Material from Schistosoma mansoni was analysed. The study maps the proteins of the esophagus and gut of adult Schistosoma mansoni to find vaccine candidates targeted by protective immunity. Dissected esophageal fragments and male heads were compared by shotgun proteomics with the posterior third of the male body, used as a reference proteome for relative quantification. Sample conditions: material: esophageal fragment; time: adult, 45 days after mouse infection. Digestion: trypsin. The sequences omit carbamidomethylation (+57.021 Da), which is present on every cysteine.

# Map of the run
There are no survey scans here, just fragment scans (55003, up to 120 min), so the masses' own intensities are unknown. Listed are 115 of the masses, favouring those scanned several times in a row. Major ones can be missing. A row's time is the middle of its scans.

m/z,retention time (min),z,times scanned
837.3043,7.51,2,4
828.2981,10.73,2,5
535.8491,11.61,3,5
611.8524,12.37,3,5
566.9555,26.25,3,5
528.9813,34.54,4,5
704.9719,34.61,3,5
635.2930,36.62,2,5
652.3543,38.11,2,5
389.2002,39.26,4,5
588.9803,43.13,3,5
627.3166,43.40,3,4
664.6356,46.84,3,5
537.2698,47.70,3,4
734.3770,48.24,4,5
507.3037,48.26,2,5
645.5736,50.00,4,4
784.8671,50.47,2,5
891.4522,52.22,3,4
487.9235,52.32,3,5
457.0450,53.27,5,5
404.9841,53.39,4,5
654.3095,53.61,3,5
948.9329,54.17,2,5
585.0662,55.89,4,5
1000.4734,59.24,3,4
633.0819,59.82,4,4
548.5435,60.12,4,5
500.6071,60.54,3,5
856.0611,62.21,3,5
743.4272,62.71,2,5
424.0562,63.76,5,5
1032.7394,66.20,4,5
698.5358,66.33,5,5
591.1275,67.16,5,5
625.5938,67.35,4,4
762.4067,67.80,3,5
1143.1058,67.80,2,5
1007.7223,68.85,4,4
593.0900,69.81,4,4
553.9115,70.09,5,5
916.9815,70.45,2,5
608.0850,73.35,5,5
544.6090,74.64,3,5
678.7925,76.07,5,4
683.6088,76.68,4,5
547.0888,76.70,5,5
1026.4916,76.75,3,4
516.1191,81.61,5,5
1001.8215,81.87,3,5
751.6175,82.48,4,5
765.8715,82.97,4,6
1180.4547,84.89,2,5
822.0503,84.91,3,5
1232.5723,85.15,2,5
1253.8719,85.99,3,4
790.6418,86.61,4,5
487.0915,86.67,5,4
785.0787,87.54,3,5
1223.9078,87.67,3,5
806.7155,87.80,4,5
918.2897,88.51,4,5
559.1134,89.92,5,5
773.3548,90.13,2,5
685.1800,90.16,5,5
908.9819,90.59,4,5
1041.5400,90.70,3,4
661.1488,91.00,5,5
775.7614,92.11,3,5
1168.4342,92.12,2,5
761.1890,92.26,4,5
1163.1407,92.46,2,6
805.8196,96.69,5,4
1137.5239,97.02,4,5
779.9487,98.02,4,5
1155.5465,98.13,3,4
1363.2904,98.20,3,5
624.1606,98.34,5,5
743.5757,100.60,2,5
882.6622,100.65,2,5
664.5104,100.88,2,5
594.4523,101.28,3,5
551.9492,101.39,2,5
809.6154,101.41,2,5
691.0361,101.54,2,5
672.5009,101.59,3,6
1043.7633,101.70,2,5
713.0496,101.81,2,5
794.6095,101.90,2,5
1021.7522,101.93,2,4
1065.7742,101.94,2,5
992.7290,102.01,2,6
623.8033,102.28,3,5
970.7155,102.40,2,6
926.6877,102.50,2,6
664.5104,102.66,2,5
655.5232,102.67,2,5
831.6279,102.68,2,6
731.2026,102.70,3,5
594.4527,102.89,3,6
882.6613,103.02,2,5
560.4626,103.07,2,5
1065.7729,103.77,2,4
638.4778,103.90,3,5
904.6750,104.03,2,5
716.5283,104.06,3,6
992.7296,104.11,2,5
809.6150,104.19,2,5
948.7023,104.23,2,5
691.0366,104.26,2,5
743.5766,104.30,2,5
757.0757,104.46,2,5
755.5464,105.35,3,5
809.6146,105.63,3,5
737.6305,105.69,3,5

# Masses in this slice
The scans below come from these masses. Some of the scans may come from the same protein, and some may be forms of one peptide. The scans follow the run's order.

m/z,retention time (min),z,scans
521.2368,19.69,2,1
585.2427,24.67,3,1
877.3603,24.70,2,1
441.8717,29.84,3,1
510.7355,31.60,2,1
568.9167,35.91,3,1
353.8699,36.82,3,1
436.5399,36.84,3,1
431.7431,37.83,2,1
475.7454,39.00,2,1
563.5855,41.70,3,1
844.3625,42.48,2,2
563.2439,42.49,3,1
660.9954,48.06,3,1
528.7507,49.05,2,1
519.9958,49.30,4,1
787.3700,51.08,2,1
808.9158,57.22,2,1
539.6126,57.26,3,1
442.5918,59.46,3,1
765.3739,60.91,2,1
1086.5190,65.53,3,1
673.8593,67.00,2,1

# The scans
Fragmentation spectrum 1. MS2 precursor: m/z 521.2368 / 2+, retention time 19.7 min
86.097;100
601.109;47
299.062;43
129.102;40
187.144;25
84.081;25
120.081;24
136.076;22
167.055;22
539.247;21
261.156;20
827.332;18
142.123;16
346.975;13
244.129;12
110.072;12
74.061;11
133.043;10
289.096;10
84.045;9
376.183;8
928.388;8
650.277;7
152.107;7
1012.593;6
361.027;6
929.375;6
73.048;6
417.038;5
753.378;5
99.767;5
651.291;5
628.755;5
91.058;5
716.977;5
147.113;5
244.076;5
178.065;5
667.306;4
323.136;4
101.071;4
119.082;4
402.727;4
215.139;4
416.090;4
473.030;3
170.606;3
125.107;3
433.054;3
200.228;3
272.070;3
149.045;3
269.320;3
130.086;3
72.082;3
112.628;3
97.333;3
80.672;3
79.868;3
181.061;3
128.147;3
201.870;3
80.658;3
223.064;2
Shortlist: {"LTCQYDNK": "high"}
Source protein: TROVE domain-containing protein (A0A5K4F375)
Fragment ions: 74.061: imm. T | 84.045: imm. Q-NH3 | 84.081: imm. K-NH3 | 86.097: imm. L/I | 101.071: imm. Q | 129.102: y1-H2O | 130.086: y1-NH3 | 133.043: imm. C(cam) | 136.076: imm. Y | 147.113: y1 | 187.144: a2 | 215.139: b2 | 244.129: y2-NH3 | 261.156: y2 | 376.183: y3 | 539.247: y4 | 650.277: y5-NH3 | 667.306: y5 | 827.332: y6 | 928.388: y7

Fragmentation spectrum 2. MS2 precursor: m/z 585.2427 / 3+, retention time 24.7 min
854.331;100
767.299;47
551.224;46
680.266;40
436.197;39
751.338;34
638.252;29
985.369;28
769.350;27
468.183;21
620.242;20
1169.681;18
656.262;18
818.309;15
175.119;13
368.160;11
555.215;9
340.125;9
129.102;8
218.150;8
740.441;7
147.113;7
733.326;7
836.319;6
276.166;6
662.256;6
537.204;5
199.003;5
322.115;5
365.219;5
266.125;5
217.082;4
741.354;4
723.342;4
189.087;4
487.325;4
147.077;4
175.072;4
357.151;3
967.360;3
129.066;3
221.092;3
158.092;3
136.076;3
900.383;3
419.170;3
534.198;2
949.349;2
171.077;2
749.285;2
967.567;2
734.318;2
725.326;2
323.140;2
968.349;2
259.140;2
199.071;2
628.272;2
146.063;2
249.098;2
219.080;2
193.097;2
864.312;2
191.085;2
Shortlist: {"SDHQSTLMSSEDCTR": "high"}
Source protein: TROVE domain-containing protein (A0A5K4F375)
Fragment ions: 158.092: y1-NH3 | 171.077: ST-H2O internal | 175.072: a2 | 175.119: y1 | 189.087: ST internal | 191.085: MS-CO internal | 199.071: SE-H2O internal | 217.082: SE internal | 219.080: MS internal | 259.140: y2-NH3 | 266.125: HQ internal | 276.166: y2 | 322.115: b3-H2O | 340.125: b3 | 419.170: y3-NH3 | 436.197: y3 | 468.183: b4 | 534.198: y4-NH3 | 537.204: b5-H2O | 551.224: y4 | 555.215: b5 | 628.272: a6 | 638.252: b6-H2O | 656.262: b6 | 662.256: y5-H2O | 680.266: y5 | 741.354: a7 | 749.285: y6-H2O | 751.338: b7-H2O | 767.299: y6 | 769.350: b7 | 836.319: y7-H2O | 854.331: y7 | 900.383: b8 | 967.360: y8-H2O | 968.349: y8-NH3 | 985.369: y8

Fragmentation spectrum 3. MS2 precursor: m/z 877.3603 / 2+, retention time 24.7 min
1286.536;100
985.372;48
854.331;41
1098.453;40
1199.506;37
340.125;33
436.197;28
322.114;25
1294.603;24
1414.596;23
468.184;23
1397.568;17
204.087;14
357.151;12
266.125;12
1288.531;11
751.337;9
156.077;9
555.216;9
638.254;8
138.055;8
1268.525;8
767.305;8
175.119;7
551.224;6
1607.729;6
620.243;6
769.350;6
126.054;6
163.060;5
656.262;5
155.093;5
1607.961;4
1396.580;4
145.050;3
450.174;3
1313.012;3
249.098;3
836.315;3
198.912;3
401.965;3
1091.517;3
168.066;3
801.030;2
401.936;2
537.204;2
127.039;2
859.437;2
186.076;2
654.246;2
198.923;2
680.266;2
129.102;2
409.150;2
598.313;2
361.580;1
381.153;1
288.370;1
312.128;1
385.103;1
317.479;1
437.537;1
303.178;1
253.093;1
The same neutral mass as scan 2, in a different charge state and at about the same time. Shared peaks include that scan's b7, y1, y3, y4, y5, y6, y7 and y8.
Shortlist: {"SDHQSTLMSSEDCTR": "high"}
Source protein: TROVE domain-containing protein (A0A5K4F375)
Fragment ions: 175.119: y1 | 253.093: DH internal | 266.125: HQ internal | 312.128: a3 | 322.114: b3-H2O | 340.125: b3 | 381.153: DHQ internal | 436.197: y3 | 450.174: b4-H2O | 468.184: b4 | 537.204: b5-H2O | 551.224: y4 | 555.216: b5 | 638.254: b6-H2O | 656.262: b6 | 680.266: y5 | 751.337: b7-H2O | 767.305: y6 | 769.350: b7 | 836.315: y7-H2O | 854.331: y7 | 985.372: y8 | 1098.453: y9 | 1199.506: y10 | 1268.525: y11-H2O | 1286.536: y11 | 1396.580: y12-H2O | 1397.568: y12-NH3 | 1414.596: y12

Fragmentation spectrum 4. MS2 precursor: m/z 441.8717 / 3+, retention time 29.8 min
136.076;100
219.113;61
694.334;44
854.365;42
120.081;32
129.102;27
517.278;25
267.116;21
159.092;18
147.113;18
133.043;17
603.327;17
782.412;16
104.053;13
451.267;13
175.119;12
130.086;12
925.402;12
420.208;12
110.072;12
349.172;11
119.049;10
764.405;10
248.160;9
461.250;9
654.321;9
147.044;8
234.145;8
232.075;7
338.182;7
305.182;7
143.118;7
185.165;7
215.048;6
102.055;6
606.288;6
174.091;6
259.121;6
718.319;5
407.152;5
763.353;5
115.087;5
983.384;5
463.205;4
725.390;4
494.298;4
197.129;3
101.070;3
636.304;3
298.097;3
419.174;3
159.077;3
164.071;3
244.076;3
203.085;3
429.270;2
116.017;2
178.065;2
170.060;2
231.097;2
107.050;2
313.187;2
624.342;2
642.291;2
Shortlist: {"M(ox)RLEGDWDASK": "fairly high"}
Source protein: TROVE domain-containing protein (A0A5K4F375)
Fragment ions: 102.055: imm. E | 104.053: imm. M | 129.102: y1-H2O | 130.086: y1-NH3 | 147.113: y1 | 159.092: imm. W | 234.145: y2 | 305.182: y3 | 420.208: y4 | 606.288: y5 | 654.321: b6-CH4SO | 718.319: b6

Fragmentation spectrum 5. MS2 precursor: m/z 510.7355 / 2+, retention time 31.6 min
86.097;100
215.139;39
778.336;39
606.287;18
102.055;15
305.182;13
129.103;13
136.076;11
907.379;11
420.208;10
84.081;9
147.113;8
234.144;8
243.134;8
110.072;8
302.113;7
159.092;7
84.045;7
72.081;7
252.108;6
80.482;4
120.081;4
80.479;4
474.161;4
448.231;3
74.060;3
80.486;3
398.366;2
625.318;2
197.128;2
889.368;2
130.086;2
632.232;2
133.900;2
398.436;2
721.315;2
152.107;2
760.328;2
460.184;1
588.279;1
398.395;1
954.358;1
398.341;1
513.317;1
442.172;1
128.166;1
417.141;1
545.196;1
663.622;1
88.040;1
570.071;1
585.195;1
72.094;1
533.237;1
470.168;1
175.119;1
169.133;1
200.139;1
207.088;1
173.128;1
Against scan 4, this peptide measures about 303.14 Da lighter. Shared peaks include scan 4's y1, y2, y3, y4 and y5.
Shortlist: {"LEGDWDASK": "high"}
Source protein: TROVE domain-containing protein (A0A5K4F375)
Fragment ions: 84.045: imm. E-H2O | 84.081: imm. K-NH3 | 86.097: imm. L/I | 88.040: imm. D | 102.055: imm. E | 129.103: y1-H2O | 130.086: y1-NH3 | 147.113: y1 | 159.092: imm. W | 215.139: a2 | 234.144: y2 | 243.134: b2 | 302.113: DW internal | 305.182: y3 | 417.141: DWD internal | 420.208: y4 | 460.184: WDAS internal | 474.161: GDWD internal | 588.279: y5-H2O | 606.287: y5 | 721.315: y6 | 760.328: y7-H2O | 778.336: y7 | 889.368: y8-H2O | 907.379: y8

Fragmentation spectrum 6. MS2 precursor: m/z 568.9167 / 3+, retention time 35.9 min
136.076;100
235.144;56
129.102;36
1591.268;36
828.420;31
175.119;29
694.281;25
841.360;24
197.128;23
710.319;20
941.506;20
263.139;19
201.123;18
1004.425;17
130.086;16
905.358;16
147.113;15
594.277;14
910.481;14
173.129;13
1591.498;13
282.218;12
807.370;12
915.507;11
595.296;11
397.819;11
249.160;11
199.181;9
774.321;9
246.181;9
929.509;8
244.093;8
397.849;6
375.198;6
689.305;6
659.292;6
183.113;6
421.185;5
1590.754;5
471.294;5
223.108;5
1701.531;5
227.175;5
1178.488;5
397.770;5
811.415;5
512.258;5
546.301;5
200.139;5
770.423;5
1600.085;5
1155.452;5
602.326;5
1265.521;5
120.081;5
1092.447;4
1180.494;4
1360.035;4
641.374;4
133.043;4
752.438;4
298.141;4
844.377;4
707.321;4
Shortlist: {"VYISSSYMDM(ox)HAER": "high"}
Source protein: TROVE domain-containing protein (A0A5K4F375)
Fragment ions: 136.076: imm. Y | 175.119: y1 | 235.144: a2 | 263.139: b2 | 375.198: y3 | 512.258: y4 | 595.296: y5-CH4SO | 659.292: y5 | 710.319: y6-CH4SO | 774.321: y6 | 841.360: y7-CH4SO | 905.358: y7 | 1004.425: y8-CH4SO | 1155.452: y9 | 1178.488: y10-CH4SO | 1265.521: y11-CH4SO

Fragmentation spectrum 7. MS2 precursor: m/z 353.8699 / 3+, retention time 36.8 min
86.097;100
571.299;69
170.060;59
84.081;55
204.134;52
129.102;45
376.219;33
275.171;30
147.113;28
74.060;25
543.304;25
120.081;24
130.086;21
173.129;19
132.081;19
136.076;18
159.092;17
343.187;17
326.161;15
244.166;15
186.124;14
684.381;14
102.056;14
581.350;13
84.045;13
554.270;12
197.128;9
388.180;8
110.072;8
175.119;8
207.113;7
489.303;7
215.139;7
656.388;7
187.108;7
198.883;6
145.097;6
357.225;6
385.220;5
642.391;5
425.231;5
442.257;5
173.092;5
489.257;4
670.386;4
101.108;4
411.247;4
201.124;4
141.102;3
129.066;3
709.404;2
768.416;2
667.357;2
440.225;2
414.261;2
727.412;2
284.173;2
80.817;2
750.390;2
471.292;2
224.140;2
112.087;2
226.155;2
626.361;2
Shortlist: {"WRVELTAGK": "high"}
Source protein: TROVE domain-containing protein (A0A5K4F375)
Fragment ions: 74.060: y1²⁺ | 84.045: imm. E-H2O | 84.081: imm. K-NH3 | 86.097: imm. L/I | 101.108: imm. K | 102.056: imm. E | 112.087: imm. R-NH3 | 129.066: AG internal | 129.102: y1-H2O | 130.086: y1-NH3 | 145.097: TA-CO internal | 147.113: y1 | 159.092: imm. W | 173.092: TA internal | 186.124: y2-H2O | 187.108: y2-NH3 | 197.128: LT-H2O internal | 204.134: y2 | 215.139: LT internal | 275.171: y3 | 326.161: b2-NH3 | 343.187: b2 | 376.219: y4 | 385.220: RVE internal | 414.261: a3 | 425.231: b3-NH3 | 442.257: b3 | 471.292: y5-H2O | 489.303: y5 | 543.304: a4 | 554.270: b4-NH3 | 571.299: b4 | 656.388: a5 | 667.357: b5-NH3 | 684.381: b5

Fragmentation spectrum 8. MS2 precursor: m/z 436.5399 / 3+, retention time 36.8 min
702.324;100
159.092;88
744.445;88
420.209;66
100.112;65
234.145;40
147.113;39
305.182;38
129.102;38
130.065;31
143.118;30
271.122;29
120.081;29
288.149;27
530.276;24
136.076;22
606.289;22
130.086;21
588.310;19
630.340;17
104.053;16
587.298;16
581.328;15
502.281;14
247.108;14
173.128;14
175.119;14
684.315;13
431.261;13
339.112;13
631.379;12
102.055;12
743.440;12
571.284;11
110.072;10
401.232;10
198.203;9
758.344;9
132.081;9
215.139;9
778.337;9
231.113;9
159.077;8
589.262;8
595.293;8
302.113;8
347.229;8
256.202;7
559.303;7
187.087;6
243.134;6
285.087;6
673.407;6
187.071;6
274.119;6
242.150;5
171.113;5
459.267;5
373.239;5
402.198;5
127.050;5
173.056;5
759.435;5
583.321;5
Relative to scan 4, the neutral mass is about 16.00 Da lighter. Shared peaks include scan 4's y1, y2, y3, y4 and y5. Shifted by that mass: scan 4's b6 to 702.324.
Shortlist: {"MRLEGDWDASK": "high"}
Source protein: TROVE domain-containing protein (A0A5K4F375)
Fragment ions: 102.055: imm. E | 104.053: imm. M | 129.102: y1-H2O | 130.086: y1-NH3 | 147.113: y1 | 159.077: AS internal | 159.092: imm. W | 173.056: GD internal | 187.071: EG internal | 215.139: LE-CO internal | 234.145: y2 | 243.134: LE internal | 271.122: b2-NH3 | 274.119: DW-CO internal | 288.149: b2 | 302.113: DW internal | 305.182: y3 | 373.239: a3 | 401.232: b3 | 402.198: y4-H2O | 420.209: y4 | 502.281: a4 | 530.276: b4 | 559.303: a5 | 587.298: b5 | 589.262: y5-NH3 | 606.289: y5 | 684.315: b6-H2O | 702.324: b6 | 778.337: y7

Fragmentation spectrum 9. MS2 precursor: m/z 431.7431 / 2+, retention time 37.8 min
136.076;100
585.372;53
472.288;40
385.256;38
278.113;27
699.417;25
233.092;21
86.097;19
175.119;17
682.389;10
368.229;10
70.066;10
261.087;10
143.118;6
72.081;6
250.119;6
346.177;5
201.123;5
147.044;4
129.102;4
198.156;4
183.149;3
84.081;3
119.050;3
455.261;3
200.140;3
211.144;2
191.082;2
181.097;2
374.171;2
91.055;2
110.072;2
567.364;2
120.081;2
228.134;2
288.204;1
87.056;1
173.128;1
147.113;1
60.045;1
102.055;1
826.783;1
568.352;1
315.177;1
Shortlist: {"YNLSPIR": "high"}
Source protein: TROVE domain-containing protein (A0A5K4F375)
Fragment ions: 60.045: imm. S | 70.066: imm. P | 86.097: imm. L/I | 87.056: imm. N | 136.076: imm. Y | 173.128: LS-CO internal | 175.119: y1 | 183.149: PI-CO internal | 201.123: LS internal | 211.144: PI internal | 228.134: y4-NH3²⁺ | 250.119: a2 | 261.087: b2-NH3 | 278.113: b2 | 288.204: y2 | 368.229: y3-NH3 | 374.171: b3-NH3 | 385.256: y3 | 455.261: y4-NH3 | 472.288: y4 | 567.364: y5-H2O | 585.372: y5 | 682.389: y6-NH3 | 699.417: y6

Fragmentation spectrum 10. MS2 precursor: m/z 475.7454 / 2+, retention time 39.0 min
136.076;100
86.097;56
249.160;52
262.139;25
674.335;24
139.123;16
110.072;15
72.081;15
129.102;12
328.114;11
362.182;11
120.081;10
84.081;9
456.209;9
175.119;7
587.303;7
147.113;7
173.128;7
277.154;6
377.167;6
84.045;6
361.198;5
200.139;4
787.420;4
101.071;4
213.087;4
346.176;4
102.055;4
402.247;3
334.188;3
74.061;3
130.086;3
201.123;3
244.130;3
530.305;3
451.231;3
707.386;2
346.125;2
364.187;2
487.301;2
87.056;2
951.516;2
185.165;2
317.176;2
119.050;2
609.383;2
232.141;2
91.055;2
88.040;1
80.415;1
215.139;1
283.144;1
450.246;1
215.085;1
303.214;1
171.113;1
Shortlist: {"YLSLPDDK": "high"}
Source protein: TROVE domain-containing protein (A0A5K4F375)
Fragment ions: 84.081: imm. K-NH3 | 86.097: imm. L/I | 88.040: imm. D | 129.102: y1-H2O | 130.086: y1-NH3 | 136.076: imm. Y | 147.113: y1 | 173.128: LS-CO internal | 201.123: LS internal | 213.087: PD internal | 244.130: y2-H2O | 249.160: a2 | 262.139: y2 | 277.154: b2 | 328.114: PDD internal | 346.176: b3-H2O | 364.187: b3 | 377.167: y3 | 456.209: y4-H2O | 587.303: y5 | 674.335: y6 | 787.420: y7

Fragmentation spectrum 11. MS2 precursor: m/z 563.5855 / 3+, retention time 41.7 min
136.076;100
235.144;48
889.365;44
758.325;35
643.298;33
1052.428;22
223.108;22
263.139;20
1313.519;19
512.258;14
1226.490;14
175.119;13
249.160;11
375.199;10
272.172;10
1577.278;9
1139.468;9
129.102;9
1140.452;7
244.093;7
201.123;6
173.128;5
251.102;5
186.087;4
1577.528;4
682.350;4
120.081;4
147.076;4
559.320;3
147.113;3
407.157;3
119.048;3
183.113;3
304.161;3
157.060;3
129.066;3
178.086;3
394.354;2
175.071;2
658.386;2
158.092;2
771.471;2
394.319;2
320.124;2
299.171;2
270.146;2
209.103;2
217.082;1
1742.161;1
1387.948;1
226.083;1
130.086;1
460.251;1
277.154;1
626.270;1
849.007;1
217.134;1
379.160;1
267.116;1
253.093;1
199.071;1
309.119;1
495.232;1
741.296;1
Compared with scan 6, the neutral mass is about 15.99 Da lighter. The peaks in common include scan 6's b2, y1, y3 and y4. Moved by the same mass: that scan's y5 to 643.298, y6 to 758.325, y7 to 889.365, y9 to 1139.468.
Shortlist: {"VYISSSYMDMHAER": "high"}
Source protein: TROVE domain-containing protein (A0A5K4F375)
Fragment ions: 136.076: imm. Y | 147.076: SS-CO internal | 157.060: SS-H2O internal | 158.092: y1-NH3 | 173.128: IS-CO internal | 175.071: SS internal | 175.119: y1 | 183.113: IS-H2O internal | 201.123: IS internal | 209.103: HA internal | 235.144: a2 | 249.160: YI-CO internal | 263.139: b2 | 277.154: YI internal | 304.161: y2 | 375.199: y3 | 495.232: y4-NH3 | 512.258: y4 | 626.270: y5-NH3 | 643.298: y5 | 741.296: y6-NH3 | 758.325: y6 | 889.365: y7 | 1052.428: y8 | 1139.468: y9 | 1226.490: y10 | 1313.519: y11
Likely interfering peptide: SYDEGSGEKPYGHALVVGIDR (4+), giving 251.102: b2 | 460.251: y4 | 559.320: y5 | 658.386: y6 | 771.471: y7

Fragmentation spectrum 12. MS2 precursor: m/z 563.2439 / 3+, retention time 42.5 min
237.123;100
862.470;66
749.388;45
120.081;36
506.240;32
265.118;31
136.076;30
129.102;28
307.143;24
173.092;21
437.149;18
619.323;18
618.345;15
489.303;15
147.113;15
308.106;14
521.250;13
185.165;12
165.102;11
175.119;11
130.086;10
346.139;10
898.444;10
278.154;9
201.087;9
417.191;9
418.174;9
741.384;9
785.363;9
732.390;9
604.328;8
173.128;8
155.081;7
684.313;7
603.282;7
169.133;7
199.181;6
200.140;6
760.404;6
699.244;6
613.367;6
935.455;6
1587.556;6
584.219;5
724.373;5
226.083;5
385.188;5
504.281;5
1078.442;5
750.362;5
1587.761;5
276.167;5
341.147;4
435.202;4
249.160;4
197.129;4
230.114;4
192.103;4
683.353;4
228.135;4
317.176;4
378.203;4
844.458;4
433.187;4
Shortlist: {"FCEFDQNQLAQCK": "high"}
Source protein: TROVE domain-containing protein (A0A5K4F375)
Fragment ions: 120.081: imm. F | 129.102: y1-H2O | 130.086: y1-NH3 | 147.113: y1 | 307.143: y2 | 308.106: b2 | 417.191: y3-H2O | 418.174: y3-NH3 | 435.202: y3 | 437.149: b3 | 506.240: y4 | 584.219: b4 | 619.323: y5 | 699.244: b5
Likely interfering peptide: TYLMETQLK (2+), giving 265.118: b2 | 378.203: b3 | 489.303: y4 | 618.345: y5 | 749.388: y6 | 862.470: y7

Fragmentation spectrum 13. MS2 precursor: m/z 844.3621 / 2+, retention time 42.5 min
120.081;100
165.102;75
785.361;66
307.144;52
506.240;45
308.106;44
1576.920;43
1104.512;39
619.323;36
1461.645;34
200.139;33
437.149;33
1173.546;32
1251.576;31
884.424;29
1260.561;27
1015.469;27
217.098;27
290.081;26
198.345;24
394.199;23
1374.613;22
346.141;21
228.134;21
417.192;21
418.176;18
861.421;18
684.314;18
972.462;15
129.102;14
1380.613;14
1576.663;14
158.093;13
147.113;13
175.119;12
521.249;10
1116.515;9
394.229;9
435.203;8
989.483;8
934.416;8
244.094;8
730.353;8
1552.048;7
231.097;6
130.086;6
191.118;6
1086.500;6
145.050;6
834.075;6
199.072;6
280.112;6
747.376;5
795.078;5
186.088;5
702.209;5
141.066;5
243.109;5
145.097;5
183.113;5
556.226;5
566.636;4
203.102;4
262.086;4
Same neutral mass as scan 12, in a different charge state and at about the same time. Shared peaks include scan 12's b2, b3, y1, y2, y3, y4 and y5.
Shortlist: {"FCEFDQNQLAQCK": "high"}
Source protein: TROVE domain-containing protein (A0A5K4F375)
Fragment ions: 120.081: imm. F | 129.102: y1-H2O | 130.086: y1-NH3 | 147.113: y1 | 243.109: QN internal | 244.094: DQ internal | 262.086: CE-CO internal | 280.112: a2 | 290.081: CE internal | 307.144: y2 | 308.106: b2 | 417.192: y3-H2O | 418.176: y3-NH3 | 435.203: y3 | 437.149: b3 | 506.240: y4 | 619.323: y5 | 730.353: y6-NH3 | 747.376: y6 | 861.421: y7 | 972.462: y8-NH3 | 989.483: y8 | 1086.500: y9-H2O | 1104.512: y9 | 1251.576: y10 | 1380.613: y11

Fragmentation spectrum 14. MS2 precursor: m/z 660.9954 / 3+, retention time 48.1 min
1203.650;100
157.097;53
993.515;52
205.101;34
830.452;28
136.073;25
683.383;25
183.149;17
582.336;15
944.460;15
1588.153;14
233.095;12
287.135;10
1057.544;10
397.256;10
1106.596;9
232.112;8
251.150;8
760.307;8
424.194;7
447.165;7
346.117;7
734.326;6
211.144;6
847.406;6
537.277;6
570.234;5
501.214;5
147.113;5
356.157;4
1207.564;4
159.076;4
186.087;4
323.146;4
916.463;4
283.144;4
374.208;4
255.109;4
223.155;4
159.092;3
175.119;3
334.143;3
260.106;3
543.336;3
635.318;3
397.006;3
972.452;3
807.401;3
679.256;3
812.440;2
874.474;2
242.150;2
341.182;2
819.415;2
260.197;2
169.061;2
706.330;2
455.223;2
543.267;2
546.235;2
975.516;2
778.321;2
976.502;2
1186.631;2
Shortlist: {"TMTGQCVPIYFTGQHIK": "high"}
Source protein: TROVE domain-containing protein (A0A5K4F375)
Fragment ions: 136.073: imm. Y | 147.113: y1 | 159.076: TG internal | 183.149: PI-CO internal | 186.087: GQ internal | 205.101: a2 | 211.144: PI internal | 223.155: HI-CO internal | 232.112: CV-CO internal | 233.095: b2 | 251.150: HI internal | 260.106: CV internal | 260.197: y2 | 287.135: TGQ internal | 323.146: GQH internal | 334.143: b3 | 346.117: GQC internal | 374.208: PIY internal | 397.256: y3 | 424.194: TGQH internal | 447.165: TGQC internal | 501.214: b5-H2O | 582.336: y5 | 679.256: b6 | 683.383: y6 | 760.307: b7-H2O | 778.321: b7 | 812.440: y7-H2O | 830.452: y7 | 993.515: y8 | 1106.596: y9 | 1186.631: y10-NH3 | 1203.650: y10

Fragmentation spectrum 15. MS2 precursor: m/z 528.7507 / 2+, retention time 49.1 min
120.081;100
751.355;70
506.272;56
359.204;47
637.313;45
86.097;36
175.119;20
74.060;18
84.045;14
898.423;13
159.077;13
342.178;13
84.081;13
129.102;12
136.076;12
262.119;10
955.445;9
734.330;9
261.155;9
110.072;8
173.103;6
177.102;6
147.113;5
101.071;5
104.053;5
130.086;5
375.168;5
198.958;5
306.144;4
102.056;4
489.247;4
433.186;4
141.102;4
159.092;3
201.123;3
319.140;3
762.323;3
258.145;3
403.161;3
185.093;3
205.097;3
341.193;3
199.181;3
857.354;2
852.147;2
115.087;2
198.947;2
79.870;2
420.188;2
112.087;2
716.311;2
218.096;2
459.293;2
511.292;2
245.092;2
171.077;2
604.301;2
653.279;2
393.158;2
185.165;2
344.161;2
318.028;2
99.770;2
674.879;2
Shortlist: {"TGFNMFPSR": "high"}
Source protein: TROVE domain-containing protein (A0A5K4F375)
Fragment ions: 74.060: a1 | 104.053: imm. M | 112.087: imm. R-NH3 | 120.081: imm. F | 159.077: b2 | 175.119: y1 | 177.102: GF-CO internal | 185.093: PS internal | 205.097: GF internal | 262.119: FN internal | 306.144: b3 | 319.140: GFN internal | 341.193: y3-H2O | 342.178: y3-NH3 | 359.204: y3 | 393.158: FNM internal | 403.161: b4-NH3 | 420.188: b4 | 489.247: y4-NH3 | 506.272: y4 | 637.313: y5 | 734.330: y6-NH3 | 751.355: y6 | 898.423: y7 | 955.445: y8

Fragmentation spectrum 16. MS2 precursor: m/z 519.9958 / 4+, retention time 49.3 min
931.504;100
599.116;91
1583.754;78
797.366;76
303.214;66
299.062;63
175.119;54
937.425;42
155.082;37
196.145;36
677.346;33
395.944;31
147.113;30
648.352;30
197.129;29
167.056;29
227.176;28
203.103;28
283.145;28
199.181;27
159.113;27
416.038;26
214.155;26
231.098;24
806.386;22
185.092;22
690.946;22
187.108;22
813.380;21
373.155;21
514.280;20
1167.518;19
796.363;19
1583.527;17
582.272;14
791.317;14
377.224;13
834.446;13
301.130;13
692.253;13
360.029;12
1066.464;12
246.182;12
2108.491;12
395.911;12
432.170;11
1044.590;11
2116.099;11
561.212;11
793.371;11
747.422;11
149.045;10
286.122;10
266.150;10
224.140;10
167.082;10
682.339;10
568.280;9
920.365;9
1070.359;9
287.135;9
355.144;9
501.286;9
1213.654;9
Shortlist: {"FYKPGMSVTEMEYHMVK": "high"}
Source protein: TROVE domain-containing protein (A0A5K4F375)
Fragment ions: 147.113: y1 | 246.182: y2 | 283.145: a2 | 377.224: y3 | 514.280: y4 | 677.346: y5 | 793.371: b7-H2O | 806.386: y6 | 937.425: y7 | 1066.464: y8 | 1167.518: y9

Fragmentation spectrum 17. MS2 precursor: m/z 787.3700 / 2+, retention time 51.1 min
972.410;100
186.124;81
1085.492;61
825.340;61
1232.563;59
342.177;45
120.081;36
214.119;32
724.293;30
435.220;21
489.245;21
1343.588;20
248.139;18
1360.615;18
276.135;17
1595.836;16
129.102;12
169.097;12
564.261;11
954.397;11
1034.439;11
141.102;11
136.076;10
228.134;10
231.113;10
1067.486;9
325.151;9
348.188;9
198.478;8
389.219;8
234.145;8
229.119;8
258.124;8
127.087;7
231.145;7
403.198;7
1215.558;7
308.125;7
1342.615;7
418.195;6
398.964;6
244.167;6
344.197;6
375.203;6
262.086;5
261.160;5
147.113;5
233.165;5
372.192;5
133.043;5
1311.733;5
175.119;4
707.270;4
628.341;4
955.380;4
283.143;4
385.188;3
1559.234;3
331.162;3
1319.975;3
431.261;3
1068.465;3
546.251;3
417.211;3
Shortlist: {"NVQFIFTCESNSK": "high"}
Source protein: TROVE domain-containing protein (A0A5K4F375)
Fragment ions: 120.081: imm. F | 129.102: y1-H2O | 133.043: imm. C(cam) | 147.113: y1 | 186.124: a2 | 214.119: b2 | 228.134: VQ internal | 233.165: FI-CO internal | 234.145: y2 | 248.139: QF-CO internal | 261.160: FI internal | 262.086: TC internal | 276.135: QF internal | 325.151: b3-NH3 | 331.162: y3-NH3 | 342.177: b3 | 348.188: y3 | 375.203: VQF internal | 389.219: QFI internal | 417.211: y4-H2O | 418.195: y4-NH3 | 435.220: y4 | 489.245: b4 | 546.251: y5-H2O | 564.261: y5 | 707.270: y6-NH3 | 724.293: y6 | 825.340: y7 | 954.397: y8-H2O | 955.380: y8-NH3 | 972.410: y8 | 1067.486: y9-H2O | 1068.465: y9-NH3 | 1085.492: y9 | 1232.563: y10 | 1342.615: y11-H2O | 1343.588: y11-NH3 | 1360.615: y11

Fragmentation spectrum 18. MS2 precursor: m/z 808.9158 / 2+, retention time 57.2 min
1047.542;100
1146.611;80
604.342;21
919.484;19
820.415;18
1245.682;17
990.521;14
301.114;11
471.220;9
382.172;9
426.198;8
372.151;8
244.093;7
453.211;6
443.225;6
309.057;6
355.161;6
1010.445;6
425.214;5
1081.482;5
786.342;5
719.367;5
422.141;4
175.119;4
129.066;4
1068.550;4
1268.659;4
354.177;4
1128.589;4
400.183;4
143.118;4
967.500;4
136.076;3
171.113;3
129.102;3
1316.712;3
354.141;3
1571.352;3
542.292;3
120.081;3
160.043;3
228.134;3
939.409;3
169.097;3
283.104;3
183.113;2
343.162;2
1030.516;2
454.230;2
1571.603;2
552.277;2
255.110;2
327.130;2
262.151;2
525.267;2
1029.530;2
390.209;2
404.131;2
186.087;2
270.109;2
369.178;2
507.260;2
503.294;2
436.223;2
Shortlist: {"GAGDAVVGAVTDTLQSR": "high"}
Source protein: TROVE domain-containing protein (A0A5K4F375)
Fragment ions: 129.066: b2 | 143.118: AV-CO internal | 171.113: AV internal | 175.119: y1 | 186.087: b3 | 228.134: VGA internal | 244.093: AGD internal | 262.151: y2 | 283.104: b4-H2O | 301.114: b4 | 343.162: GDAV internal | 354.141: b5-H2O | 372.151: b5 | 390.209: y3 | 443.225: a6 | 453.211: b6-H2O | 471.220: b6 | 503.294: y4 | 552.277: b7-H2O | 604.342: y5 | 719.367: y6 | 820.415: y7 | 919.484: y8 | 990.521: y9 | 1029.530: y10-H2O | 1030.516: y10-NH3 | 1047.542: y10 | 1146.611: y11 | 1245.682: y12 | 1316.712: y13

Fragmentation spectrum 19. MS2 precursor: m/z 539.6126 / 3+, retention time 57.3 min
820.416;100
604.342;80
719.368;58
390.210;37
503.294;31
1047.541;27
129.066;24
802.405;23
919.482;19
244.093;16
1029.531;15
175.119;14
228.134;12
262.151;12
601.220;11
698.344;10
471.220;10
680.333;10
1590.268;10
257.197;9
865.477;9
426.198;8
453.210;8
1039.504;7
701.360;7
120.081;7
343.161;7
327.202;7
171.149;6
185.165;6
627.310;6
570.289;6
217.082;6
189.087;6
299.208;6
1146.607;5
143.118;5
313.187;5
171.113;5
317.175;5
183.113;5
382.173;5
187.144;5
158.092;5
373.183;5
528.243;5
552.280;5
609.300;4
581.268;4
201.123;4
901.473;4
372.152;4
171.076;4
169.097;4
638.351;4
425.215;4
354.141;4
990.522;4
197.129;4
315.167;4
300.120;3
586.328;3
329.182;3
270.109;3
Same neutral mass as scan 18, at another charge and at about the same time. Recurring here: scan 18's y4, y5, y6, y7, y8, y9, y10 and y11.
Shortlist: {"GAGDAVVGAVTDTLQSR": "high"}
Source protein: TROVE domain-containing protein (A0A5K4F375)
Fragment ions: 129.066: b2 | 143.118: AV-CO internal | 158.092: a3 | 171.113: AV internal | 175.119: y1 | 183.113: VT-H2O internal | 189.087: TD-CO internal | 201.123: VT internal | 217.082: TD internal | 228.134: VGA internal | 244.093: AGD internal | 262.151: y2 | 327.202: AVVG internal | 329.182: LQS internal | 343.161: GDAV internal | 354.141: b5-H2O | 372.152: b5 | 373.183: y3-NH3 | 390.210: y3 | 453.210: b6-H2O | 471.220: b6 | 503.294: y4 | 552.280: b7-H2O | 570.289: b7 | 586.328: y5-H2O | 604.342: y5 | 609.300: b8-H2O | 627.310: b8 | 680.333: b9-H2O | 698.344: b9 | 701.360: y6-H2O | 719.368: y6 | 802.405: y7-H2O | 820.416: y7 | 901.473: y8-H2O | 919.482: y8 | 990.522: y9 | 1029.531: y10-H2O | 1047.541: y10 | 1146.607: y11

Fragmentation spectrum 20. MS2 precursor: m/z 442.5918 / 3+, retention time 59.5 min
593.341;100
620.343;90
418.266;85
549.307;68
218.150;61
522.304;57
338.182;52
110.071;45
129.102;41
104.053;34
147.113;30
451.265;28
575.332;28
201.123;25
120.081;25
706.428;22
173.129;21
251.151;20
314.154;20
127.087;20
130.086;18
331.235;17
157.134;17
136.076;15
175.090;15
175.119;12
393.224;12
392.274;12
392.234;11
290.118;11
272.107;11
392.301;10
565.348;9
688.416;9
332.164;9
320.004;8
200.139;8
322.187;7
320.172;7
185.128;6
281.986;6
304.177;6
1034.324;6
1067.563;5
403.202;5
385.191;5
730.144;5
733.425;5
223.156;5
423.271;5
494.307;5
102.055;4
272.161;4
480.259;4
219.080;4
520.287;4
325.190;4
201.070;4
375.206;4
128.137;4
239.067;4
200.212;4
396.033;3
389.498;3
Shortlist: {"TVHLAALAMSLAK": "high"}
Source protein: TROVE domain-containing protein (A0A5K4F375)
Fragment ions: 104.053: imm. M | 110.071: imm. H | 129.102: y1-H2O | 130.086: y1-NH3 | 147.113: y1 | 157.134: LA-CO internal | 173.129: a2 | 185.128: LA internal | 200.139: y2-H2O | 201.070: MS-H2O internal | 201.123: b2 | 218.150: y2 | 219.080: MS internal | 223.156: HL-CO internal | 251.151: HL internal | 272.107: AMS-H2O internal | 272.161: SLA internal | 290.118: AMS internal | 314.154: MSL-H2O internal | 320.172: b3-H2O | 322.187: HLA internal | 331.235: y3 | 332.164: MSL internal | 338.182: b3 | 393.224: HLAA internal | 403.202: LAMS internal | 418.266: y4 | 423.271: a4 | 451.265: b4 | 494.307: a5 | 522.304: b5 | 549.307: y5 | 565.348: a6 | 575.332: b6-H2O | 593.341: b6 | 620.343: y6 | 688.416: b7-H2O | 706.428: b7 | 733.425: y7

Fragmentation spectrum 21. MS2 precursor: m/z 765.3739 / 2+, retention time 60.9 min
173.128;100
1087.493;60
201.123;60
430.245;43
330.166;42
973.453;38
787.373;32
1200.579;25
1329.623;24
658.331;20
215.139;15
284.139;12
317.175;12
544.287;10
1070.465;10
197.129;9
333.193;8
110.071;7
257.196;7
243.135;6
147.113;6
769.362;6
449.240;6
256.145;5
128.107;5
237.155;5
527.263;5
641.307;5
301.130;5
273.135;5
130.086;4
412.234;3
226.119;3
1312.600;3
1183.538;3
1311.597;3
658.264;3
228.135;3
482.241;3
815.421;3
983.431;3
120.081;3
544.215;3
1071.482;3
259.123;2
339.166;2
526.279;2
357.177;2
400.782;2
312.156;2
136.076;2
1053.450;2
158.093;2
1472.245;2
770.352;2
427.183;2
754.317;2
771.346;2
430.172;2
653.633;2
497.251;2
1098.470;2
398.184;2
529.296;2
Shortlist: {"SIEINWENNPWK": "high"}
Source protein: TROVE domain-containing protein (A0A5K4F375)
Fragment ions: 130.086: y1-NH3 | 147.113: y1 | 173.128: a2 | 201.123: b2 | 215.139: IE-CO internal | 228.135: IN internal | 243.135: IE internal | 256.145: PW-CO internal | 273.135: NW-CO internal | 284.139: PW internal | 301.130: NW internal | 312.156: b3-H2O | 330.166: b3 | 333.193: y2 | 339.166: EIN-H2O internal | 357.177: EIN internal | 398.184: NPW internal | 412.234: y3-H2O | 430.172: NWE internal | 430.245: y3 | 526.279: y4-H2O | 527.263: y4-NH3 | 544.215: NWEN internal | 544.287: y4 | 641.307: y5-NH3 | 658.331: y5 | 769.362: y6-H2O | 770.352: y6-NH3 | 787.373: y6 | 973.453: y7 | 1070.465: y8-NH3 | 1087.493: y8 | 1200.579: y9 | 1312.600: y10-NH3 | 1329.623: y10

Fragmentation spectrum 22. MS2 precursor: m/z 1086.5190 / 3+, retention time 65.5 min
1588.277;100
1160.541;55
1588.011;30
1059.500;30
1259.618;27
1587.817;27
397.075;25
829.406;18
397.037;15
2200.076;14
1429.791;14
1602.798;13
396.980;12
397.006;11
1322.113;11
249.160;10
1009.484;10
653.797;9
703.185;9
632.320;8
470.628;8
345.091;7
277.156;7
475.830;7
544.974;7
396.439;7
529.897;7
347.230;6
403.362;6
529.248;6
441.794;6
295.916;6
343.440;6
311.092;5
Shortlist: {"LYDSPAELQHGSNASDLSIVTTEGDYFSLK": "low"}
Source protein: TROVE domain-containing protein (A0A5K4F375), if the peptide is right
Fragment ions: 249.160: a2 | 277.156: b2 | 347.230: y3 | 829.406: y7 | 1059.500: y9 | 1160.541: y10 | 1259.618: y11

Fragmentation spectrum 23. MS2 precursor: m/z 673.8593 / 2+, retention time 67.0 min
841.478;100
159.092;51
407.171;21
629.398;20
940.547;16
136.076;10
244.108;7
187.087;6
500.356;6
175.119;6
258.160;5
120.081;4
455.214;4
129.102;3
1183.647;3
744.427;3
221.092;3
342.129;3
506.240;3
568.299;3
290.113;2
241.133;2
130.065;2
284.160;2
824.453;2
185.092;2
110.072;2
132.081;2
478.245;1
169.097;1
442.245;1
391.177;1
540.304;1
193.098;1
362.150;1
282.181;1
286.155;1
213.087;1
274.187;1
Shortlist: {"YGWVPDELLVR": "high"}
Source protein: TROVE domain-containing protein (A0A5K4F375)
Fragment ions: 136.076: imm. Y | 159.092: imm. W | 175.119: y1 | 185.092: PD-CO internal | 193.098: a2 | 213.087: PD internal | 221.092: b2 | 244.108: GW internal | 258.160: WV-CO internal | 274.187: y2 | 286.155: WV internal | 342.129: PDE internal | 407.171: b3 | 455.214: PDEL internal | 478.245: a4 | 500.356: y4 | 506.240: b4 | 568.299: PDELL internal | 629.398: y5 | 744.427: y6 | 824.453: y7-NH3 | 841.478: y7 | 940.547: y8 | 1183.647: y10

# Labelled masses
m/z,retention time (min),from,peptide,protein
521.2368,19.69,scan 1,LTCQYDNK,TROVE domain-containing protein (A0A5K4F375)
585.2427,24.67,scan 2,SDHQSTLMSSEDCTR,TROVE domain-containing protein (A0A5K4F375)
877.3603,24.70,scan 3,SDHQSTLMSSEDCTR,TROVE domain-containing protein (A0A5K4F375)
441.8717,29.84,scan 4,M(ox)RLEGDWDASK,TROVE domain-containing protein (A0A5K4F375)
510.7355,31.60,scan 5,LEGDWDASK,TROVE domain-containing protein (A0A5K4F375)
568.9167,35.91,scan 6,VYISSSYMDM(ox)HAER,TROVE domain-containing protein (A0A5K4F375)
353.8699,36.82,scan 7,WRVELTAGK,TROVE domain-containing protein (A0A5K4F375)
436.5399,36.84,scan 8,MRLEGDWDASK,TROVE domain-containing protein (A0A5K4F375)
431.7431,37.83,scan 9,YNLSPIR,TROVE domain-containing protein (A0A5K4F375)
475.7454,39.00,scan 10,YLSLPDDK,TROVE domain-containing protein (A0A5K4F375)
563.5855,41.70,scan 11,VYISSSYMDMHAER,TROVE domain-containing protein (A0A5K4F375)
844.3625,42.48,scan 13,FCEFDQNQLAQCK,TROVE domain-containing protein (A0A5K4F375)
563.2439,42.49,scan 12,FCEFDQNQLAQCK,TROVE domain-containing protein (A0A5K4F375)
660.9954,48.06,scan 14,TMTGQCVPIYFTGQHIK,TROVE domain-containing protein (A0A5K4F375)
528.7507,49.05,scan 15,TGFNMFPSR,TROVE domain-containing protein (A0A5K4F375)
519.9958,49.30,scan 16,FYKPGMSVTEMEYHMVK,TROVE domain-containing protein (A0A5K4F375)
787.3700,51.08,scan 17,NVQFIFTCESNSK,TROVE domain-containing protein (A0A5K4F375)
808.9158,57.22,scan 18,GAGDAVVGAVTDTLQSR,TROVE domain-containing protein (A0A5K4F375)
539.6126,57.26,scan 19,GAGDAVVGAVTDTLQSR,TROVE domain-containing protein (A0A5K4F375)
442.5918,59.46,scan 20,TVHLAALAMSLAK,TROVE domain-containing protein (A0A5K4F375)
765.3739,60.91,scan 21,SIEINWENNPWK,TROVE domain-containing protein (A0A5K4F375)
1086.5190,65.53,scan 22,LYDSPAELQHGSNASDLSIVTTEGDYFSLK (uncertain),"TROVE domain-containing protein (A0A5K4F375), if the peptide is right"
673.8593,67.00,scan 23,YGWVPDELLVR,TROVE domain-containing protein (A0A5K4F375)

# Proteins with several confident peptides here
- Scans 1, 2, 3, 4, 5, 6, 7, 8, 9, 10, 11, 12, 13, 14, 15, 16, 17, 18, 19, 20, 21 and 23: 17 peptides of TROVE domain-containing protein (A0A5K4F375). These scans cover residues 164-176, 193-209, 254-264, 277-285, 380-386, 913-920, 970-983, 1047-1057, 1070-1086, 1096-1104, 1243-1259, 1299-1326, 1461-1473, 1478-1485 and 1623-1634 of its 3239 residues. Scan 22 may belong here too.